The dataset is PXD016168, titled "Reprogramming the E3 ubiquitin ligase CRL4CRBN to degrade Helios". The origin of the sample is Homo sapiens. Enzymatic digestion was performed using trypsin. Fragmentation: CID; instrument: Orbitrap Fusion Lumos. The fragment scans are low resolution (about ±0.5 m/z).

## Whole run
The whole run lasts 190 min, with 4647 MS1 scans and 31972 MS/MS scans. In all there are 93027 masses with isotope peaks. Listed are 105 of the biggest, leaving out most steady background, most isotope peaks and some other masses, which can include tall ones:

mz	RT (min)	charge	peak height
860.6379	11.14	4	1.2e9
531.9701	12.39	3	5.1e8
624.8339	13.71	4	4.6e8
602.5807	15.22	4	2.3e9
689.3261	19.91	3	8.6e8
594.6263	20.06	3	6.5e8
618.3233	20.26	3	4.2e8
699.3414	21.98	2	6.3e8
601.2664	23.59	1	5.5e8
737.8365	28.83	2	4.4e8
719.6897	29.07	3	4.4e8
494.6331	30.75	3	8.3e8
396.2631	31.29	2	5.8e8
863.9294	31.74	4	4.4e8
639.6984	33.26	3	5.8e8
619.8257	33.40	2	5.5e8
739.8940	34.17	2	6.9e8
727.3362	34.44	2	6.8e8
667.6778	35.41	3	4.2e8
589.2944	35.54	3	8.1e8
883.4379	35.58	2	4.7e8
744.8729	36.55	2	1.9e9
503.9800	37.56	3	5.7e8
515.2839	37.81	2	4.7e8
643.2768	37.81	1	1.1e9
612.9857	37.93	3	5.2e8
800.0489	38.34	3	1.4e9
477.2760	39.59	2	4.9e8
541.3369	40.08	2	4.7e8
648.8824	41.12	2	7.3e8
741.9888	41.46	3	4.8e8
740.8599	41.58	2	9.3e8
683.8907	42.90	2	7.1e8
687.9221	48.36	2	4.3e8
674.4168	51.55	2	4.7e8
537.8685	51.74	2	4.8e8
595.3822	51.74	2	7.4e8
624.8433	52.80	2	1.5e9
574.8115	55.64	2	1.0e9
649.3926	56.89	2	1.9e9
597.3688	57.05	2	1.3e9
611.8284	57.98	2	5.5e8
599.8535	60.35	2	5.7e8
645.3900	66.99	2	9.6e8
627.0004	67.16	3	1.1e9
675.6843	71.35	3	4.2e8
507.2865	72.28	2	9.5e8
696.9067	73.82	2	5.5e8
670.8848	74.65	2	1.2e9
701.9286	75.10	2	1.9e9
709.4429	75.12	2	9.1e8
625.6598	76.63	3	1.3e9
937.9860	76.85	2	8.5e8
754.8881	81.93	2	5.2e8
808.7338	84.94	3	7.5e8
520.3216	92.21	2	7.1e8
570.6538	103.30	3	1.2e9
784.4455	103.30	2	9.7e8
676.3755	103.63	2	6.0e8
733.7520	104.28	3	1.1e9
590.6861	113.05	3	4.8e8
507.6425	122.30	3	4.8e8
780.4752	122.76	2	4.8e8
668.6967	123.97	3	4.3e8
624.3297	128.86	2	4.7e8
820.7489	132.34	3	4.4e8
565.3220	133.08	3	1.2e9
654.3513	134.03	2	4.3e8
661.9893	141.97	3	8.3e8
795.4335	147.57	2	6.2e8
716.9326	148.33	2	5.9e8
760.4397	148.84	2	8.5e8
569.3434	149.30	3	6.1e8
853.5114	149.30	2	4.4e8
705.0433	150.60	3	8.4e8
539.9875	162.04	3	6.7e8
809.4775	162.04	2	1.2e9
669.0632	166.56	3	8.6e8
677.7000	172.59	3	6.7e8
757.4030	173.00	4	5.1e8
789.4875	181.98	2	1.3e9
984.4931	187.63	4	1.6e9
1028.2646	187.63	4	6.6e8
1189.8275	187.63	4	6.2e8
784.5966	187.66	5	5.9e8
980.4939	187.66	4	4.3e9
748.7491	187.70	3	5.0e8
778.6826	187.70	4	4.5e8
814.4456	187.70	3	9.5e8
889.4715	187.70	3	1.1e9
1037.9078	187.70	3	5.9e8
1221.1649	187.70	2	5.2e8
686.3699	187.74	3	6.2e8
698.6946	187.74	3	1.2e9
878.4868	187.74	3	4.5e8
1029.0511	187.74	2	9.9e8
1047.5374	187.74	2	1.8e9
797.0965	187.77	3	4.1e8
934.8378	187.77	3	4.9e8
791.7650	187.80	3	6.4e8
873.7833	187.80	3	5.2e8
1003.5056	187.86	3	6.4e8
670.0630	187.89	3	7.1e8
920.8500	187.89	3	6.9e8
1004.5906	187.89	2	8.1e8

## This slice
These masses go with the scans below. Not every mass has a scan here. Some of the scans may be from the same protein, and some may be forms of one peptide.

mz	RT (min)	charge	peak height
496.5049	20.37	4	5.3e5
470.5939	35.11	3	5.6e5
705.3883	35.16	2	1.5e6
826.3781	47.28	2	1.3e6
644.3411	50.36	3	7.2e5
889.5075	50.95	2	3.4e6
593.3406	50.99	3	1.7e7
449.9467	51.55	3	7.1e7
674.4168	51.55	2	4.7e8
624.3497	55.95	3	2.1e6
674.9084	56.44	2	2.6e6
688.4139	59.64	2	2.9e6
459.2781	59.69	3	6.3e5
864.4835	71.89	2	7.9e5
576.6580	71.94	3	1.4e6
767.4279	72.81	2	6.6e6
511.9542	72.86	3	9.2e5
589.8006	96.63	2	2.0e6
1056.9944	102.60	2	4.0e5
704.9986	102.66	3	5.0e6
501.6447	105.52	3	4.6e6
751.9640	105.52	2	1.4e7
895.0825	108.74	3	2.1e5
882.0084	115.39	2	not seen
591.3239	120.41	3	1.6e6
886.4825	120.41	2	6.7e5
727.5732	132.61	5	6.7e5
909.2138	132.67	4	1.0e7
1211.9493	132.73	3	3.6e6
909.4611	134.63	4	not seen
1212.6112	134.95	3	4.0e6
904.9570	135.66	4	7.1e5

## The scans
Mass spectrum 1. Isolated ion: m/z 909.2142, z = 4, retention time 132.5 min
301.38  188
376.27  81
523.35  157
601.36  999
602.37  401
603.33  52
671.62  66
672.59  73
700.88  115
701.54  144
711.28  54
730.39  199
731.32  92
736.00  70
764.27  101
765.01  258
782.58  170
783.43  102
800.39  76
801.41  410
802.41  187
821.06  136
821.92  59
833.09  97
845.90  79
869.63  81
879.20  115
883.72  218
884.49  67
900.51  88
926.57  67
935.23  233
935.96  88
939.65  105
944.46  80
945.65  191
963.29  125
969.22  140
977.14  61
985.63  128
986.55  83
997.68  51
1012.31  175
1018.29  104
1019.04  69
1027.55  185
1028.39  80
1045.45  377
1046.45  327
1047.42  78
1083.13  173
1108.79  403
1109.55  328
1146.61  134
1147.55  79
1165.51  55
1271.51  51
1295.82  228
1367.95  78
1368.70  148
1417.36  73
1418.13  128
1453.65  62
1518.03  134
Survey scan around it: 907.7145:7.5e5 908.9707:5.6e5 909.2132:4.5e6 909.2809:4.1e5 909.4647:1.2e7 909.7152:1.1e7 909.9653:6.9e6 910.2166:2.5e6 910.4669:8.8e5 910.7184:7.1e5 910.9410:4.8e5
Peak labels:
301.38 y3^2
376.27 y1
523.35 b8^2
601.36 y3
602.37 y3 iso1
672.59 y10^2
700.88 y11^2
730.39 y4
731.32 y4 iso1
736.00 b12^2
782.58 y12^2
801.41 y5
802.41 y5 iso1
821.06 b14^2
833.09 y13^2
869.63 b15-H2O^2
883.72 y14^2
900.51 y6
935.23 b16^2
944.46 b7
985.63 b17^2
997.68 y16^2
1045.45 b8
1108.79 b19-H2O^2
1271.51 b10
1367.95 b24^2
1417.36 b25^2
1453.65 b12-NH3
Shortlist:
#1 (+229.16)-TAQQNGDTPEAQGLDITTYGESNLVAEPQK(+229.16) - 99%

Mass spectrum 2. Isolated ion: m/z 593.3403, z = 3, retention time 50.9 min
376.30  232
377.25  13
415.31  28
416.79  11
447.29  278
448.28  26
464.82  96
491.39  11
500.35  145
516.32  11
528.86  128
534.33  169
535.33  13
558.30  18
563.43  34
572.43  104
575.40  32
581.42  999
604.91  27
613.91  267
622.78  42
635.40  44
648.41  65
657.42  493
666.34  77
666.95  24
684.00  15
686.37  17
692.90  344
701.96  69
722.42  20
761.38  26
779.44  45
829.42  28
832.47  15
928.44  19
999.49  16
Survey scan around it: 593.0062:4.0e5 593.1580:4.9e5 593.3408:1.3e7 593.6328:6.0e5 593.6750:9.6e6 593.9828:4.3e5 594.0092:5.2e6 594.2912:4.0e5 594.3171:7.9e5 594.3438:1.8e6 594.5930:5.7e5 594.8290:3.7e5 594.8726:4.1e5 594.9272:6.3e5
Peak labels:
376.30 y1
377.25 y1 iso1
447.29 y2
448.28 y2 iso1
464.82 b7^2
500.35 b8^2
528.86 b9^2
534.33 y3
535.33 y3 iso1
563.43 b10-H2O^2
572.43 b4 or b10^2
613.91 b11-H2O^2
622.78 b11^2
635.40 y4
657.42 b12-H2O^2
666.34 b12^2
692.90 b13-H2O^2
701.96 b13^2
722.42 y5
761.38 y6-H2O
779.44 y6
829.42 b6
Shortlist:
#1 (+229.16)-LASAQEVAGSTSAK(+229.16) - 99%

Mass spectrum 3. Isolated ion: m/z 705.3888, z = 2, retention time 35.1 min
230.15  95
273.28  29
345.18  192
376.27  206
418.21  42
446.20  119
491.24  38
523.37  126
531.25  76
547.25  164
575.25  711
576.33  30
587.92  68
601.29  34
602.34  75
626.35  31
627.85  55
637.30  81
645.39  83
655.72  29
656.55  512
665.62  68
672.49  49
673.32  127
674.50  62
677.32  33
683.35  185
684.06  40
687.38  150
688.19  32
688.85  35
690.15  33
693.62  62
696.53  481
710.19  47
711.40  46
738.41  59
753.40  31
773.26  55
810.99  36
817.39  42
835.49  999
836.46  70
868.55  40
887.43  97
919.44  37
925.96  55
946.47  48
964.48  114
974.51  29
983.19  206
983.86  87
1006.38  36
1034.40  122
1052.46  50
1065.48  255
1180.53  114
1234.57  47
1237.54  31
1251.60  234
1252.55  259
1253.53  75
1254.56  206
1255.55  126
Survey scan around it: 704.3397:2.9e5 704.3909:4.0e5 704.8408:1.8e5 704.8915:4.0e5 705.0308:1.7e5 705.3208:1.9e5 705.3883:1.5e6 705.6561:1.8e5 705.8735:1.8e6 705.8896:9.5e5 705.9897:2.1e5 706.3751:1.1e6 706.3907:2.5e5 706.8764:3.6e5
Peak labels:
345.18 b1
376.27 y1
446.20 b2
523.37 y2
547.25 a3
575.25 b3
576.33 b3 iso1
637.30 y3
696.53 precursor-H2O^2
738.41 y4
773.26 b5
817.39 y5-H2O
835.49 y5
836.46 y5 iso1
887.43 b6
946.47 y6-H2O
964.48 y6
1034.40 b7
1065.48 y7
Shortlist:
#1 (+229.16)-DTEPTNFK(+229.16) - 99%

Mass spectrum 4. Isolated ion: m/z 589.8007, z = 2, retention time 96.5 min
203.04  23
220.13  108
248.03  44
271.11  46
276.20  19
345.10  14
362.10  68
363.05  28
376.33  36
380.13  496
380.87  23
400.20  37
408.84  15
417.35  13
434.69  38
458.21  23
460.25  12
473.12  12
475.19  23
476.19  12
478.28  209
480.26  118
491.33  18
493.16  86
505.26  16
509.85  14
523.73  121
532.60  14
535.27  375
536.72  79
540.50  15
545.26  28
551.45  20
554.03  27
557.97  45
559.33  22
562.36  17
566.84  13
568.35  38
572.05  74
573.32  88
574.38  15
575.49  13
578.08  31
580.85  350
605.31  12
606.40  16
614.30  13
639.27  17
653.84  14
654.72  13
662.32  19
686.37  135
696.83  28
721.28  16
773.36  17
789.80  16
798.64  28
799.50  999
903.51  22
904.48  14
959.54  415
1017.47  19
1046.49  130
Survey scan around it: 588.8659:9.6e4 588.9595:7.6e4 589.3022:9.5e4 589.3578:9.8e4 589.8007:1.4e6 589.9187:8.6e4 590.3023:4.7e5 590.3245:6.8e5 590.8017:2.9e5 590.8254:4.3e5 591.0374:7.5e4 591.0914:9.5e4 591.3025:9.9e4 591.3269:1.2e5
Peak labels:
203.04 y2-NH3
220.13 y2
362.10 y3-H2O
380.13 y3
458.21 b2
475.19 y4-H2O
493.16 y4
545.26 a3
573.32 b3
574.38 b3 iso1
580.85 precursor-H2O^2
686.37 b4
799.50 b5
959.54 b6
1046.49 b7
Shortlist:
#1 (+229.16)-DIDLIC(+57.02)SN - 99%

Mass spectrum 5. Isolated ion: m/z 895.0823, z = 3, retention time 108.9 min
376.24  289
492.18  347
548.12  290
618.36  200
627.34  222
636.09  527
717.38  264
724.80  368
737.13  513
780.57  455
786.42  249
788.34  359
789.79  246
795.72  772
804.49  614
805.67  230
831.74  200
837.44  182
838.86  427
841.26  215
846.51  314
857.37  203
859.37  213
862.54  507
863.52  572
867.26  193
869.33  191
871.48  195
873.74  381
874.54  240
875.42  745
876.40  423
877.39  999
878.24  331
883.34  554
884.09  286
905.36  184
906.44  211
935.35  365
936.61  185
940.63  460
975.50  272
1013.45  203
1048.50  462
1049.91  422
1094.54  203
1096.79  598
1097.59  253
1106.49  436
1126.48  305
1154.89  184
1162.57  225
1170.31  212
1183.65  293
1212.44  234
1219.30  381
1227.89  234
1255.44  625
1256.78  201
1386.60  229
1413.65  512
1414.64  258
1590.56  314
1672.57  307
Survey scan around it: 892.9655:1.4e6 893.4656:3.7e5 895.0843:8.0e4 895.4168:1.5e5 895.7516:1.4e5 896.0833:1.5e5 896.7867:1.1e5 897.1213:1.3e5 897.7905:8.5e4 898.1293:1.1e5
Peak labels:
492.18 b2
618.36 a4
636.09 y12^2
717.38 y6
737.13 y14^2
786.42 y7-H2O
788.34 b5-H2O
804.49 y7
805.67 y7 iso1
857.37 y8-H2O
875.42 y8
876.40 y8 iso1
905.36 b14^2
935.35 b6
940.63 b15^2
1048.50 b7
1049.91 b17^2
1096.79 y20^2
1126.48 y10
1170.31 b19^2
1183.65 y11
1255.44 b21^2
1413.65 b10
1414.64 b10 iso1
Shortlist:
#1 (+229.16)-MMPGC(+57.02)EIYSDSGNHASMIQGIR - 99%

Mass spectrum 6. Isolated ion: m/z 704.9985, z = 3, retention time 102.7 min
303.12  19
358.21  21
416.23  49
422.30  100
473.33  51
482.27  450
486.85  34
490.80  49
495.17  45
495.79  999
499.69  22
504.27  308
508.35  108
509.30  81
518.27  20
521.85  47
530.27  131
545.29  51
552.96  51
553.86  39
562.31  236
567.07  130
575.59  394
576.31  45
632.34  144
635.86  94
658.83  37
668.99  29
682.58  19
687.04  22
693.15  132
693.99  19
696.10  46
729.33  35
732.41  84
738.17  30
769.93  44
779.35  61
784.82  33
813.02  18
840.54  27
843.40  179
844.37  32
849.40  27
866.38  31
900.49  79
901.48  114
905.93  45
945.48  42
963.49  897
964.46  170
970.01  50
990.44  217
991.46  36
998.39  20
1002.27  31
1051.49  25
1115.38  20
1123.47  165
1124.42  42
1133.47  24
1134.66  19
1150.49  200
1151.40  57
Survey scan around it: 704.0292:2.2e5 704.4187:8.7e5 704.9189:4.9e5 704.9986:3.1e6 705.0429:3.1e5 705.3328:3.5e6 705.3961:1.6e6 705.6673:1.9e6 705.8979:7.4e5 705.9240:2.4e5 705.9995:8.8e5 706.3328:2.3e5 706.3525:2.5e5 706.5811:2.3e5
Peak labels:
303.12 y2
416.23 y3
422.30 b7^2
482.27 y8^2
495.79 b8^2
518.27 b3
545.29 y4
562.31 y9^2
575.59 b9^2
632.34 y5
635.86 y10^2
658.83 b11-H2O^2
693.15 y11^2
729.33 b6
732.41 b12-H2O^2
769.93 y13^2
779.35 y6
784.82 b13^2
843.40 b7
844.37 b7 iso1
866.38 y7
905.93 b15^2
945.48 y8-H2O
963.49 y8
964.46 y8 iso1
970.01 b16^2
990.44 b8
991.46 b8 iso1
1123.47 y9
1124.42 y9 iso1
1133.47 b9-NH3
1134.66 b9-NH3 iso1
1150.49 b9
1151.40 b9 iso1
Shortlist:
#1 (+229.16)-AC(+57.02)GGPGNFC(+57.02)PSFSELQR - 99%

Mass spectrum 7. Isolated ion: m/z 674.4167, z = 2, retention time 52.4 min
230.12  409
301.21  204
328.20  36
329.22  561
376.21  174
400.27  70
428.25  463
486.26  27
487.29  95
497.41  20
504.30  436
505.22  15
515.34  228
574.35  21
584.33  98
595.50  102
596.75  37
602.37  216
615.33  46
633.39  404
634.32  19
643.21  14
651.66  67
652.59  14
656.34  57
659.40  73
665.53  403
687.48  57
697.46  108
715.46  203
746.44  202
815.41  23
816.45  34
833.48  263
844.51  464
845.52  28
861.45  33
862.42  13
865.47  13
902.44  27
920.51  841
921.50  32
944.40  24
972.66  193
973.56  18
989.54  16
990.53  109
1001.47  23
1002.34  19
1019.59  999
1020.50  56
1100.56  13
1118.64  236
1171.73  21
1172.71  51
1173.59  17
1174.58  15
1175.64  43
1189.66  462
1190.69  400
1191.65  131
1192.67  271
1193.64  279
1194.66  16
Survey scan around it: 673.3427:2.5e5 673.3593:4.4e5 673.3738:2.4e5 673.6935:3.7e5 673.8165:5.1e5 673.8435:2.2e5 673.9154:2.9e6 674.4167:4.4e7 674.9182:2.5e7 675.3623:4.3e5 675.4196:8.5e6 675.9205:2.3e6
Peak labels:
301.21 a1
329.22 b1
376.21 y1
400.27 a2
428.25 b2
486.26 y2-H2O
487.29 a3 or y2-NH3
497.41 b3-H2O
504.30 y2
505.22 y2 iso1
515.34 b3
574.35 a4
584.33 b4-H2O
602.37 b4
615.33 y3-H2O
633.39 y3
634.32 y3 iso1
665.53 precursor-H2O^2
687.48 a5
697.46 b5-H2O
715.46 b5
746.44 y4
815.41 y5-H2O
833.48 y5
844.51 b6
845.52 b6 iso1
902.44 y6-H2O
920.51 y6
921.50 y6 iso1
972.66 b7
973.56 b7 iso1
1019.59 y7
1020.50 y7 iso1
Shortlist:
#1 (+229.16)-VVSSIEQK(+229.16) - 99%

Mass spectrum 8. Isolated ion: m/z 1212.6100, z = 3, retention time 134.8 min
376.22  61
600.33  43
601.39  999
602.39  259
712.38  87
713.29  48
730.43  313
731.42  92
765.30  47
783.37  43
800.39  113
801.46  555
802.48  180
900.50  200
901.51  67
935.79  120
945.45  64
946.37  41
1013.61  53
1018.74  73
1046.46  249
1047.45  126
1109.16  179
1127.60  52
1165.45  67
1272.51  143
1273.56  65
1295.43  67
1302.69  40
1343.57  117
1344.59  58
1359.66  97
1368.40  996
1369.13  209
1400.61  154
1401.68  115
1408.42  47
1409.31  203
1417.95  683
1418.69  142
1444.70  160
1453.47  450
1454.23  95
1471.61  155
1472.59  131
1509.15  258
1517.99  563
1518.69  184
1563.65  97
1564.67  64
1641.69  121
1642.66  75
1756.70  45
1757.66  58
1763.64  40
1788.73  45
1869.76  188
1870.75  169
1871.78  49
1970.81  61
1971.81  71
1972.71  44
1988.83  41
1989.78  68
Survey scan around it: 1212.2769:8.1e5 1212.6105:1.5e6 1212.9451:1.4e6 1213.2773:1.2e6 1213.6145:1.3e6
Peak labels:
376.22 y1
601.39 y3
602.39 y3 iso1
712.38 y4-H2O
713.29 y4-H2O iso1
730.43 y4
731.42 y4 iso1
783.37 y5-H2O
801.46 y5
802.48 y5 iso1
900.50 y6
901.51 y6 iso1
935.79 b16^2
945.45 b7
946.37 b7 iso1
1013.61 y7
1046.46 b8
1047.45 b8 iso1
1109.16 b19-H2O^2
1127.60 y8
1272.51 b10
1273.56 b10 iso1
1295.43 y22^2
1302.69 b23-H2O^2
1343.57 b11
1344.59 b11 iso1
1368.40 b24^2
1400.61 y11
1401.68 y11 iso1
1417.95 b25^2
1453.47 b26^2
1471.61 b12
1472.59 b12 iso1
1509.15 b27-H2O^2 or b27-NH3^2
1517.99 b27^2
1563.65 y12
1564.67 y12 iso1
1641.69 b14
1642.66 b14 iso1
1756.70 b15
1757.66 b15 iso1
1869.76 b16
1870.75 b16 iso1
1970.81 b17
1971.81 b17 iso1
Shortlist:
#1 (+229.16)-TAQQN(+0.98)GDTPEAQGLDITTYGESNLVAEPQK(+229.16) via the M+1 peak - 80%

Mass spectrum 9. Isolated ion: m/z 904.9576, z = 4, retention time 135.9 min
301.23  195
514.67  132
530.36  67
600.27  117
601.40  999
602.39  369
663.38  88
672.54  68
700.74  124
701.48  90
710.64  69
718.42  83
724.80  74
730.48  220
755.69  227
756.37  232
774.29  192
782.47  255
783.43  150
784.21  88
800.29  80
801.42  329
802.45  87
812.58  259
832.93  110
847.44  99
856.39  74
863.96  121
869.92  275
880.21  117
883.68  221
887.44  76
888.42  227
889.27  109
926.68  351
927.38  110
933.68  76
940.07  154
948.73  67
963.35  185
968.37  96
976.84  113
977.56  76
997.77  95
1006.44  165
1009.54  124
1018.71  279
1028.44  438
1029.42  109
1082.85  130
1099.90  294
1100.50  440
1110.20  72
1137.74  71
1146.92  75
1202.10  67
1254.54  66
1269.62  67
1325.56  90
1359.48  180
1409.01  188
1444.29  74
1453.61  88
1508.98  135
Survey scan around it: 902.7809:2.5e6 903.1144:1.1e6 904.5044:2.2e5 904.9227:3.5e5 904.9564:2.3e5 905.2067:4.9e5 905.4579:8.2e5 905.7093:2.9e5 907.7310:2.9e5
Against scan 1, the neutral mass is about 17.03 Da lighter. The peaks in common include scan 1's y3, y3^2, y4, y5, y10^2, y12^2, y13^2 and y16^2. Shifted by that mass, divided by the ion's charge: that scan's b7 to 927.38, b8 to 1028.44, b10 to 1254.54, b16^2 to 926.68, b17^2 to 976.84.
Peak labels:
301.23 y3^2
530.36 b3
601.40 y3
602.39 y3 iso1
672.54 y10^2
730.48 y4
782.47 y12^2
801.42 y5
802.45 y5 iso1
812.58 b6 or b14^2
832.93 y13^2
869.92 b15^2
883.68 y14^2 or y6-NH3
926.68 b16^2
927.38 b7
940.07 y15^2
976.84 b17^2
997.77 y16^2
1018.71 b18-H2O^2
1028.44 b8
1029.42 b8 iso1
1082.85 y18^2
1100.50 b19-H2O^2
1146.92 y19^2
1202.10 b21^2
1254.54 b10
1325.56 b11
1359.48 b24^2
1409.01 b25^2
1444.29 b26^2
1453.61 b12
1508.98 b27^2
Shortlist:
#1 (+229.16)-TAQQN(-17.03)GDTPEAQGLDITTYGESNLVAEPQK(+229.16) - 65%
#2 (+229.16)-TAQQ(-17.03)NGDTPEAQGLDITTYGESNLVAEPQK(+229.16) - 5%

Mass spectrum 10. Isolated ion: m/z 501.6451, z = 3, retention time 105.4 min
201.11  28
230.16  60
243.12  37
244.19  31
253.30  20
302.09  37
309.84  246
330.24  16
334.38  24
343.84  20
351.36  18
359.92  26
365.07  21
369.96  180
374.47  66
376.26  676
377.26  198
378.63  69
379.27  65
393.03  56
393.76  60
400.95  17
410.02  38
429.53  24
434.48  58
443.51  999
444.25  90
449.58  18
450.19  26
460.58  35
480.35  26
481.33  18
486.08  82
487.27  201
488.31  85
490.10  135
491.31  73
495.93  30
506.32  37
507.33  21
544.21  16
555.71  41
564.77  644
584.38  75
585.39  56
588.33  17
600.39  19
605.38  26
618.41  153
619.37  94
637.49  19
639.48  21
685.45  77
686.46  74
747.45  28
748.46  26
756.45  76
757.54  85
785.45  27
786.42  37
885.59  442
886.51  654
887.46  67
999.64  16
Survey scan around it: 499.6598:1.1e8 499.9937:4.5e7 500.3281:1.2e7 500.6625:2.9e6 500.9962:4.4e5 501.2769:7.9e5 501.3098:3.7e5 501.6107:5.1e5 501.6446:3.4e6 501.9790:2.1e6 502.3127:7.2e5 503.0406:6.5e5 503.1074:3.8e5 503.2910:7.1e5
Peak labels:
309.84 y3^2
369.96 b5-H2O^2
376.26 y1
377.26 y1 iso1
443.51 b6^2
487.27 y2-H2O
564.77 b8^2
584.38 b3
618.41 y3
685.45 b4
747.45 y4
756.45 b5
885.59 b6
Shortlist:
#1 (+229.16)-QLLTAEIEK(+229.16) - 99%

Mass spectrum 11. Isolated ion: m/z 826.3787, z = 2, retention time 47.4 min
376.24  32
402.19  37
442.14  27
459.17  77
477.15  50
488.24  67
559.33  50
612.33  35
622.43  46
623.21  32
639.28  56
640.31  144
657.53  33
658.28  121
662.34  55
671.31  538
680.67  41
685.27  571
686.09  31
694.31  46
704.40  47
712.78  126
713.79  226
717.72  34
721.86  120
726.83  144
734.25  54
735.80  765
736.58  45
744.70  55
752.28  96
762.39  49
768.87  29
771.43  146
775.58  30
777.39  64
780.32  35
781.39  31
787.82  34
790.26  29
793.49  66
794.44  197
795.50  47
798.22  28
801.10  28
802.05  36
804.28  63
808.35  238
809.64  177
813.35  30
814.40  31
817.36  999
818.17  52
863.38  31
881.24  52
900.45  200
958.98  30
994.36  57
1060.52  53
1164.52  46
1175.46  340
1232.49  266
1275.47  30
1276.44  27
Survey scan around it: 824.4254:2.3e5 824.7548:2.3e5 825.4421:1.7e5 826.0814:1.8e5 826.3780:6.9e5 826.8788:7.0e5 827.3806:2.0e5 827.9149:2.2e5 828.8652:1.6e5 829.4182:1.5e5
Peak labels:
402.19 y3-H2O
459.17 y4-H2O
477.15 y4
488.24 b2
559.33 b3
640.31 b4-H2O
658.28 b4
685.27 b10^2
726.83 b11-H2O^2
734.25 y6-H2O
735.80 b11^2
752.28 y6
771.43 b5
817.36 precursor-H2O^2
881.24 y7
900.45 b6
994.36 y8
1060.52 b7
1164.52 y10
1175.46 b8
1232.49 b9
1275.47 y11-H2O
1276.44 y11-H2O iso1
Shortlist:
#1 (+229.16)-EEAVLEC(+57.02)DGHTY - 99%

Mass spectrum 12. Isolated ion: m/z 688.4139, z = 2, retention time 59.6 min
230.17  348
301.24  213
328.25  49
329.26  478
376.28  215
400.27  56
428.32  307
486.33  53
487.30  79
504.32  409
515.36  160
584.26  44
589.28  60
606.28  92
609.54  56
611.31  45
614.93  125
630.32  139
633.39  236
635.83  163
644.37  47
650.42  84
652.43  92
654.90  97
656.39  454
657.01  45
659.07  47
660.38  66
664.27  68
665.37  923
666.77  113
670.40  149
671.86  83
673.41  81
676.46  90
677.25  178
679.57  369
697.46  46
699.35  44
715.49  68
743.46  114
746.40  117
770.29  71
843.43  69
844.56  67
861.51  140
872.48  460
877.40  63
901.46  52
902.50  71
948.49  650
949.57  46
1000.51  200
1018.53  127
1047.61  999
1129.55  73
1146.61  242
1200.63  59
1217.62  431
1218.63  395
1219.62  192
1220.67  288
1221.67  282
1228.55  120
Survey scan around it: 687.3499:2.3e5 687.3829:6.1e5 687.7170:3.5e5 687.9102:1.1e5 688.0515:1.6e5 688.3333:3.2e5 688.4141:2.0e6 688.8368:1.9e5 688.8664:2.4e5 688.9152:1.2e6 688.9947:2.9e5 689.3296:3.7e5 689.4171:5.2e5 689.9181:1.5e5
Compared with scan 7, this peptide measures about 27.99 Da heavier. The peaks in common include that scan's b1, b2, b3, y1, y2, y3 and y4. Shifted by that mass: that scan's b4 to 630.32, b5 to 743.46, b6 to 872.48, b7 to 1000.51, y5 to 861.51.
Peak labels:
301.24 a1
329.26 b1
376.28 y1
400.27 a2
428.32 b2
486.33 y2-H2O
504.32 y2
515.36 b3
630.32 b4
633.39 y3
679.57 precursor-H2O^2
715.49 a5
743.46 b5
746.40 y4
843.43 y5-H2O
861.51 y5
872.48 b6
948.49 y6
949.57 y6 iso1
1000.51 b7
1047.61 y7
Shortlist:
#1 (+229.16)-VVSS(+27.99)IEQK(+229.16) - 90%

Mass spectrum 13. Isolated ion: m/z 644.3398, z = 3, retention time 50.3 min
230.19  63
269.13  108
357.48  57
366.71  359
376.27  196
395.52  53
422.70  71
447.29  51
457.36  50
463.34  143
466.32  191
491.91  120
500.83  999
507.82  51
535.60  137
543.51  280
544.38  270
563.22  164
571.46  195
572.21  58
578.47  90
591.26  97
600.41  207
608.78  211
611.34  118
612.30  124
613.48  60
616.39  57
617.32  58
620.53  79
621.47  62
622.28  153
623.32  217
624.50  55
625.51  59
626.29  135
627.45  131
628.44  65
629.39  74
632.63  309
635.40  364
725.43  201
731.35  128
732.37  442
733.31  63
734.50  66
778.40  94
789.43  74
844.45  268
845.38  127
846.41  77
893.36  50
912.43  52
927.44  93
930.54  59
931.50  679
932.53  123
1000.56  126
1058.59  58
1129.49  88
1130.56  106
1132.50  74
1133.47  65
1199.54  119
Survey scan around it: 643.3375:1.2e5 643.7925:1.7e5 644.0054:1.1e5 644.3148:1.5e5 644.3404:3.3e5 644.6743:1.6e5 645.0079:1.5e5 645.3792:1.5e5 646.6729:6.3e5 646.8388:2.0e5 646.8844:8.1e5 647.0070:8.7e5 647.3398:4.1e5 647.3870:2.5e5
Peak labels:
366.71 y5^2
376.27 y1
457.36 b7-H2O^2
463.34 y2
466.32 b7^2
491.91 y8-H2O^2
500.83 y8^2
543.51 b9^2
578.47 y3
591.26 b10-H2O^2
600.41 b10^2
629.39 y11^2
635.40 y4
731.35 b5
732.37 y5
733.31 y5 iso1
778.40 b14^2
844.45 b6
845.38 b6 iso1
931.50 b7
932.53 b7 iso1
1000.56 y8
1199.54 b10
Shortlist:
#1 (+229.16)-IC(+57.02)NGGLSPGNPGDSK(+229.16) - 99%

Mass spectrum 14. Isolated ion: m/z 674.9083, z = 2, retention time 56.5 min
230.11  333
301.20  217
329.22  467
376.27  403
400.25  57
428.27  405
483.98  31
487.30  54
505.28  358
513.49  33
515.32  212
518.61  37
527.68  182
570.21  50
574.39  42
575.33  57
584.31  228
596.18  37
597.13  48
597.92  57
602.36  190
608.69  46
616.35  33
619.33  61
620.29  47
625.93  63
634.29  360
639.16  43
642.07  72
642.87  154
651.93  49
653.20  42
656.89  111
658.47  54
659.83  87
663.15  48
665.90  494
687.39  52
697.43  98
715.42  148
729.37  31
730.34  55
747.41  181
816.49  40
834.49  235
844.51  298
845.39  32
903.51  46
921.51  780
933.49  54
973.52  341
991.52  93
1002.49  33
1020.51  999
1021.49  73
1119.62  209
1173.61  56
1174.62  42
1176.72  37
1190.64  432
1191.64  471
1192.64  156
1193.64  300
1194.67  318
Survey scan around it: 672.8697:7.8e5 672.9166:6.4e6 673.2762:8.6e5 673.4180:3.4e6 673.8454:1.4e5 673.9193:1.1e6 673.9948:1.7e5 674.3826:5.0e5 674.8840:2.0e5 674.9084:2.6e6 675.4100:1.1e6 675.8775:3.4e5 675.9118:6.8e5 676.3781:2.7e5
Compared with scan 7, the neutral mass is about 0.98 Da heavier. Recurring here: scan 7's b1, b2, b3, b4, b5, b6 and y1.
Peak labels:
301.20 a1
329.22 b1
376.27 y1
400.25 a2
428.27 b2
505.28 y2
515.32 b3
574.39 a4
584.31 b4-H2O
602.36 b4
616.35 y3-H2O
634.29 y3
665.90 precursor-H2O^2
687.39 a5
697.43 b5-H2O
715.42 b5
729.37 y4-H2O
730.34 y4-NH3
747.41 y4
834.49 y5
844.51 b6
845.39 b6 iso1
903.51 y6-H2O
921.51 y6
973.52 b7
1002.49 y7-H2O
1020.51 y7
1021.49 y7 iso1
Shortlist:
#1 (+229.16)-VVSSIEQ(+0.98)K(+229.16) - 99%

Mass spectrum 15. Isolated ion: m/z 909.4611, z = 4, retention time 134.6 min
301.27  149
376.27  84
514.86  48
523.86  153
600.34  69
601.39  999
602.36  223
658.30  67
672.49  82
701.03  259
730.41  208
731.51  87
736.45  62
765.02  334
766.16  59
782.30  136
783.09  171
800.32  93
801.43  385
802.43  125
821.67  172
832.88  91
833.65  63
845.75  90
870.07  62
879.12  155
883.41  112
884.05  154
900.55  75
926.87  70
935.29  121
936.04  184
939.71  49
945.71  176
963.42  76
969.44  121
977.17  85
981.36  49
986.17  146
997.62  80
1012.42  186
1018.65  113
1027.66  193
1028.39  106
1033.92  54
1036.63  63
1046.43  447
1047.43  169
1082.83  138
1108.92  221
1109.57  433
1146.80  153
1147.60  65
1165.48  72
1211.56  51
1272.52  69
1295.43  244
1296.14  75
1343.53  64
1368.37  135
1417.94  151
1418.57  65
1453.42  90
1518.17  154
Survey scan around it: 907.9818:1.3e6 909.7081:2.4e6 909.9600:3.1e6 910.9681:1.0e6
Compared with scan 1, this peptide measures about 0.99 Da heavier. The peaks in common include scan 1's y3^2, y4, y5, y6, y11^2, y12^2, y13^2 and y16^2.
Peak labels:
301.27 y3^2
376.27 y1
523.86 b8^2
601.39 y3
602.36 y3 iso1
658.30 b4
672.49 y10^2 or b11^2
701.03 y11^2
730.41 y4
731.51 y4 iso1
736.45 b12^2
765.02 b13^2
782.30 y12^2
801.43 y5
832.88 y13^2
870.07 b15-H2O^2
879.12 b15^2
883.41 y14^2 or y6-NH3
900.55 y6
935.29 b16^2
977.17 b17-H2O^2
986.17 b17^2
997.62 y16^2
1027.66 b18-H2O^2
1028.39 b8-H2O
1036.63 b18^2
1046.43 b8
1047.43 b8 iso1
1082.83 y18^2
1108.92 b19-H2O^2
1146.80 y19^2 or b20^2
1211.56 b21^2
1272.52 b10
1295.43 y22^2
1343.53 b11
1368.37 b24^2
1417.94 b25^2
1453.42 b26^2
1518.17 b27^2
Shortlist:
#1 (+229.16)-TAQQN(+0.98)GDTPEAQGLDITTYGESNLVAEPQK(+229.16) - 90%

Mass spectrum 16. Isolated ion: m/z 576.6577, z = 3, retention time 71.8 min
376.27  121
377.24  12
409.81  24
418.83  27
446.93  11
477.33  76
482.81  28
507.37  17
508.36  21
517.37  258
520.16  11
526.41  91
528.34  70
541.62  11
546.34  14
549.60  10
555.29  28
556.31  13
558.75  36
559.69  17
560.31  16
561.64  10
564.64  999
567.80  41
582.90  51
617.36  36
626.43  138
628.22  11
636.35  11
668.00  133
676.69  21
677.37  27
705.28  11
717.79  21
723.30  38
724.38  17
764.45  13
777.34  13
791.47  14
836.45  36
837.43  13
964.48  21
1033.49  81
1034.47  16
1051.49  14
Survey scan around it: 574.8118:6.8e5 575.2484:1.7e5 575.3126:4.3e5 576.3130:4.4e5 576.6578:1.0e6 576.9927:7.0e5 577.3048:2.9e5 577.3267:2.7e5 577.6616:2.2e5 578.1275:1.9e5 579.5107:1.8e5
Peak labels:
376.27 y1
377.24 y1 iso1
409.81 b5-H2O^2
418.83 b5^2
477.33 y2
482.81 b6^2
517.37 b7-H2O^2
526.41 b7^2
582.90 b8^2
617.36 b9-H2O^2
626.43 b9^2
668.00 b10-H2O^2
723.30 b4
724.38 b4 iso1
764.45 y5
836.45 b5
837.43 b5 iso1
964.48 b6
1033.49 b7-H2O
1051.49 b7
Shortlist:
#1 (+229.16)-YQDSLQSISTK(+229.16) - 99%

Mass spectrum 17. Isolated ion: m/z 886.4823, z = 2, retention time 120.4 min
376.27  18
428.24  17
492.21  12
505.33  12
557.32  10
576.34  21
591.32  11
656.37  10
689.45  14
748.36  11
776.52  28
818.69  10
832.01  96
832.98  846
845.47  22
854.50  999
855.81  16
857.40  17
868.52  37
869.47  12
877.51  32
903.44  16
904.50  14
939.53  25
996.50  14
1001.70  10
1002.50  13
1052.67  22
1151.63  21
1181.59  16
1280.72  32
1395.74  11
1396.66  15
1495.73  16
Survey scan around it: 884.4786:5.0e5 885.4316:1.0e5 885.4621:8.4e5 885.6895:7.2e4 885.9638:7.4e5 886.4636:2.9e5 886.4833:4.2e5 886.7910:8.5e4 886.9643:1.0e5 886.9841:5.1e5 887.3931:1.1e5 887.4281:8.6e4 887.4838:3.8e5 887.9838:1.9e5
Peak labels:
376.27 y1
492.21 b2
505.33 y2
576.34 y3
689.45 y4
776.52 y5
877.51 precursor-H2O^2
939.53 y6
996.50 b6
1052.67 y7
1151.63 y8
1280.72 y9
1396.66 b10
Shortlist:
#1 (+229.16)-M(+15.99)DEVLYSIAEK(+229.16) - 99%

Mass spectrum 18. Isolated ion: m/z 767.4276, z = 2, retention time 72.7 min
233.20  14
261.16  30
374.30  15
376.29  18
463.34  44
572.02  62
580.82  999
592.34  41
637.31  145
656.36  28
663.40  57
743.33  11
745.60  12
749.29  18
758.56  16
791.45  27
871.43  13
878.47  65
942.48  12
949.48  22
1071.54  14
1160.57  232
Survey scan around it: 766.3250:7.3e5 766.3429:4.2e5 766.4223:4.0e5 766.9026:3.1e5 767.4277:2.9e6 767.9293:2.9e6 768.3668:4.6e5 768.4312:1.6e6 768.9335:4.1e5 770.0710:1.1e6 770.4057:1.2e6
Peak labels:
233.20 a2
261.16 b2
374.30 b3
376.29 y1
463.34 y2
572.02 y9-H2O^2
580.82 y9^2
592.34 y3
637.31 y10^2
656.36 b6
663.40 y4
743.33 b7
791.45 y5
871.43 b8
878.47 y6
942.48 b9
949.48 y7
1071.54 b10
1160.57 y9
Shortlist:
#1 FLIPNASQAESK(+229.16) - 99%

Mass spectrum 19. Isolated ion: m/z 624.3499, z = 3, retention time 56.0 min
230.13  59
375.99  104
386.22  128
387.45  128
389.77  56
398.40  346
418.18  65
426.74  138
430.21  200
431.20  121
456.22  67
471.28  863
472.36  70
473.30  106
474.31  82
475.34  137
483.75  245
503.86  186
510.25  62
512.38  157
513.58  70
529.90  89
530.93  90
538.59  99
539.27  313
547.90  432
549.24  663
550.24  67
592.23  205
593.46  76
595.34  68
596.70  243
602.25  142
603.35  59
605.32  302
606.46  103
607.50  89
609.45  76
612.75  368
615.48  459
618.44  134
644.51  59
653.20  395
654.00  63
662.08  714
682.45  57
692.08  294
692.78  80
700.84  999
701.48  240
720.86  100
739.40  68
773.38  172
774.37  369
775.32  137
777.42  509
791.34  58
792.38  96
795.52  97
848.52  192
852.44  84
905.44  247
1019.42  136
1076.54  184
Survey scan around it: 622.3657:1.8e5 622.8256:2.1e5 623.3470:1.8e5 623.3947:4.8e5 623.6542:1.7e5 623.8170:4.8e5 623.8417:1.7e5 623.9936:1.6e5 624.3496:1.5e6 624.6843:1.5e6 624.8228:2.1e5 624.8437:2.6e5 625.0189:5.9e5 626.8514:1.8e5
Peak labels:
398.40 b5^2
426.74 b6^2
471.28 b2
472.36 b2 iso1
483.75 b7^2
510.25 y9^2
512.38 b8^2
529.90 y10-H2O^2
547.90 b9^2
549.24 y4
550.24 y4 iso1
595.34 y11^2
605.32 b10^2
618.44 precursor-H2O^3
662.08 b11^2
682.45 b4
700.84 y13^2
777.42 y6
795.52 b5
848.52 y7
852.44 b6
905.44 y8
1019.42 y9
1076.54 y10
Shortlist:
#1 LK(+229.16)PNLGNGADLPNYR - 99%

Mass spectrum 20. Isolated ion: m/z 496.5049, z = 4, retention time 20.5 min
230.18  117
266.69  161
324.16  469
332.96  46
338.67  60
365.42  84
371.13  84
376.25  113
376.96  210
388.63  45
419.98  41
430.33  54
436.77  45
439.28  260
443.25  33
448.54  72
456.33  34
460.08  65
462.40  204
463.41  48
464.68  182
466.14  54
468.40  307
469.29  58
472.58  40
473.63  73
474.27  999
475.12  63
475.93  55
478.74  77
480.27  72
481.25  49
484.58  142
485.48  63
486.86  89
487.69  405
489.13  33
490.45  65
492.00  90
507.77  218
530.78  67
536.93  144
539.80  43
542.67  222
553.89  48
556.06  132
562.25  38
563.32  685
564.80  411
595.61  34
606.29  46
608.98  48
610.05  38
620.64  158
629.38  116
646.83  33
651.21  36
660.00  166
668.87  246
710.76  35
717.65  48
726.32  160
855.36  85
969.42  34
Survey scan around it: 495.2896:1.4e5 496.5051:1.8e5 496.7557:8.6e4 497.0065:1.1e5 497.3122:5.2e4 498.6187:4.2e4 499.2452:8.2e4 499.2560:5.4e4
Peak labels:
266.69 y2^2
324.16 y3^2
376.25 y1
376.96 y7^3 or b1
439.28 y5^2
474.27 y9^3
492.00 precursor-H2O^4
507.77 y6^2
553.89 b7^2
563.32 b3
564.80 y7^2
629.38 y8^2 or y3-H2O
660.00 b9-H2O^2
668.87 b9^2
726.32 b4 or b10^2
855.36 b5
969.42 b6
Shortlist:
#1 (+229.16)-FADYENHTEDRK(+229.16) - 99%

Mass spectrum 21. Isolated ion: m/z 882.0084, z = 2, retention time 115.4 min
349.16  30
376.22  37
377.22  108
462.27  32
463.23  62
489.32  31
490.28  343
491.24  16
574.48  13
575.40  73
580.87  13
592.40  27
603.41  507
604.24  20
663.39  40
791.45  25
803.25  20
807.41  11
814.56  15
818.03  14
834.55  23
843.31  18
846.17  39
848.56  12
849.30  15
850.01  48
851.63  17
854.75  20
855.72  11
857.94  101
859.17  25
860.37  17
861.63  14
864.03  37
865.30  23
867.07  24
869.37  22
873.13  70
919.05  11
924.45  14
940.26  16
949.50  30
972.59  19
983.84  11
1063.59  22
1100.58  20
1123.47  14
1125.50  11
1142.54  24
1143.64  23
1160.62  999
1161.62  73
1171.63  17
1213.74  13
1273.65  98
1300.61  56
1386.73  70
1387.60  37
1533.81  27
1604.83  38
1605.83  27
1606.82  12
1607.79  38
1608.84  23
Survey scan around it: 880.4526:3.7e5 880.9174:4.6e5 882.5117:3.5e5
Against scan 18, the neutral mass is about 229.16 Da heavier. Recurring here: scan 18's y1, y2, y3, y4, y5, y7 and y9. Shifted by that mass: that scan's b2 to 490.28, b3 to 603.41, b8 to 1100.58, b9 to 1171.63, b10 to 1300.61.
Peak labels:
349.16 a1
376.22 y1
377.22 b1
462.27 a2
463.23 y2
490.28 b2
491.24 b2 iso1
575.40 a3
592.40 y3
603.41 b3
604.24 b3 iso1
663.39 y4
791.45 y5
873.13 precursor-H2O^2
949.50 y7
1063.59 y8
1100.58 b8
1142.54 y9-H2O
1160.62 y9
1161.62 y9 iso1
1171.63 b9
1273.65 y10
1300.61 b10
1386.73 y11
Shortlist:
#1 (+229.16)-FLIPNASQAESK(+229.16) - 99%

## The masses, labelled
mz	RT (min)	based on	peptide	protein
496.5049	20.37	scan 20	(+229.16)-FADYENHTEDRK(+229.16)	ATAD2B
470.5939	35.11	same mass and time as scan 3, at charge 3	(+229.16)-DTEPTNFK(+229.16)	NCAPH
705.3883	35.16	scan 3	(+229.16)-DTEPTNFK(+229.16)	NCAPH
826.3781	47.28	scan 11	(+229.16)-EEAVLEC(+57.02)DGHTY	PALD1
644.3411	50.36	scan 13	(+229.16)-IC(+57.02)NGGLSPGNPGDSK(+229.16)	PEAK1
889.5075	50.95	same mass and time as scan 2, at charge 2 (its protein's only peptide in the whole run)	(+229.16)-LASAQEVAGSTSAK(+229.16)	C1orf174 (rests on one peptide)
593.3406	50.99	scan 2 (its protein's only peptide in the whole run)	(+229.16)-LASAQEVAGSTSAK(+229.16)	C1orf174 (rests on one peptide)
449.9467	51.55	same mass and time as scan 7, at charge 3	(+229.16)-VVSSIEQK(+229.16)	YWHAZ
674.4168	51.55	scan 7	(+229.16)-VVSSIEQK(+229.16)	YWHAZ
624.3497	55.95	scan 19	LK(+229.16)PNLGNGADLPNYR	NUDC
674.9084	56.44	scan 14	(+229.16)-VVSSIEQ(+0.98)K(+229.16)	YWHAZ
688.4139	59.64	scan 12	(+229.16)-VVSS(+27.99)IEQK(+229.16)	YWHAZ
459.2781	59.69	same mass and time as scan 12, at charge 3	(+229.16)-VVSS(+27.99)IEQK(+229.16)	YWHAZ
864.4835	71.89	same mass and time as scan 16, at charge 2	(+229.16)-YQDSLQSISTK(+229.16)	SYNE1
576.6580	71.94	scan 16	(+229.16)-YQDSLQSISTK(+229.16)	SYNE1
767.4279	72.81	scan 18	FLIPNASQAESK(+229.16)	YWHAZ
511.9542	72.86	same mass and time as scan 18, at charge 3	FLIPNASQAESK(+229.16)	YWHAZ
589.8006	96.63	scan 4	(+229.16)-DIDLIC(+57.02)SN	ATAD2B (or a close relative)
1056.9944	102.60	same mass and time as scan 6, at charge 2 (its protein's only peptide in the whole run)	(+229.16)-AC(+57.02)GGPGNFC(+57.02)PSFSELQR	OASL (rests on one peptide)
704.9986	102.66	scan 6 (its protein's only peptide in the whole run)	(+229.16)-AC(+57.02)GGPGNFC(+57.02)PSFSELQR	OASL (rests on one peptide)
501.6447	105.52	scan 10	(+229.16)-QLLTAEIEK(+229.16)	KHDRBS1
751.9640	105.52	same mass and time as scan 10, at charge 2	(+229.16)-QLLTAEIEK(+229.16)	KHDRBS1
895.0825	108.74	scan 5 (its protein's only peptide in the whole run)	(+229.16)-MMPGC(+57.02)EIYSDSGNHASMIQGIR	ALAS1 (rests on one peptide)
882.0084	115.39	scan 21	(+229.16)-FLIPNASQAESK(+229.16)	YWHAZ
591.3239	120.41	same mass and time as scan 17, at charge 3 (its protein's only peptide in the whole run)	(+229.16)-M(+15.99)DEVLYSIAEK(+229.16)	TXNL4A (rests on one peptide)
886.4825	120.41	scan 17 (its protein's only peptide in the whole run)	(+229.16)-M(+15.99)DEVLYSIAEK(+229.16)	TXNL4A (rests on one peptide)
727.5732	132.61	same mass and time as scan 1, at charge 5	(+229.16)-TAQQNGDTPEAQGLDITTYGESNLVAEPQK(+229.16)	NCAPH
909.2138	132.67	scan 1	(+229.16)-TAQQNGDTPEAQGLDITTYGESNLVAEPQK(+229.16)	NCAPH
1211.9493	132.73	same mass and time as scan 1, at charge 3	(+229.16)-TAQQNGDTPEAQGLDITTYGESNLVAEPQK(+229.16)	NCAPH
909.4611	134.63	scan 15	(+229.16)-TAQQN(+0.98)GDTPEAQGLDITTYGESNLVAEPQK(+229.16)	NCAPH
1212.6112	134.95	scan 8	(+229.16)-TAQQN(+0.98)GDTPEAQGLDITTYGESNLVAEPQK(+229.16) via the M+1 peak (uncertain)	NCAPH, if the peptide is right
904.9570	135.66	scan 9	(+229.16)-TAQQN(-17.03)GDTPEAQGLDITTYGESNLVAEPQK(+229.16) (uncertain)	NCAPH, if the peptide is right

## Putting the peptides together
- Scans 1, 3 and 15: 2 peptides of Condensin complex subunit 2 (NCAPH, Q15003). These scans cover residues 145-152 and 598-627 of its 741 residues. Scans 8 and 9 may belong here too.
- Scans 4 and 20: 2 peptides of ATPase family AAA domain-containing protein 2B (ATAD2B, Q9ULI0). These scans cover residues 1026-1033 and 1166-1177 of its 1458 residues. 1 of the peptides could also come from a close relative.
- Scans 7, 12, 14, 18 and 21: 2 peptides of 14-3-3 protein zeta/delta (YWHAZ, P63104). These scans cover residues 61-68 and 104-115 of its 245 residues.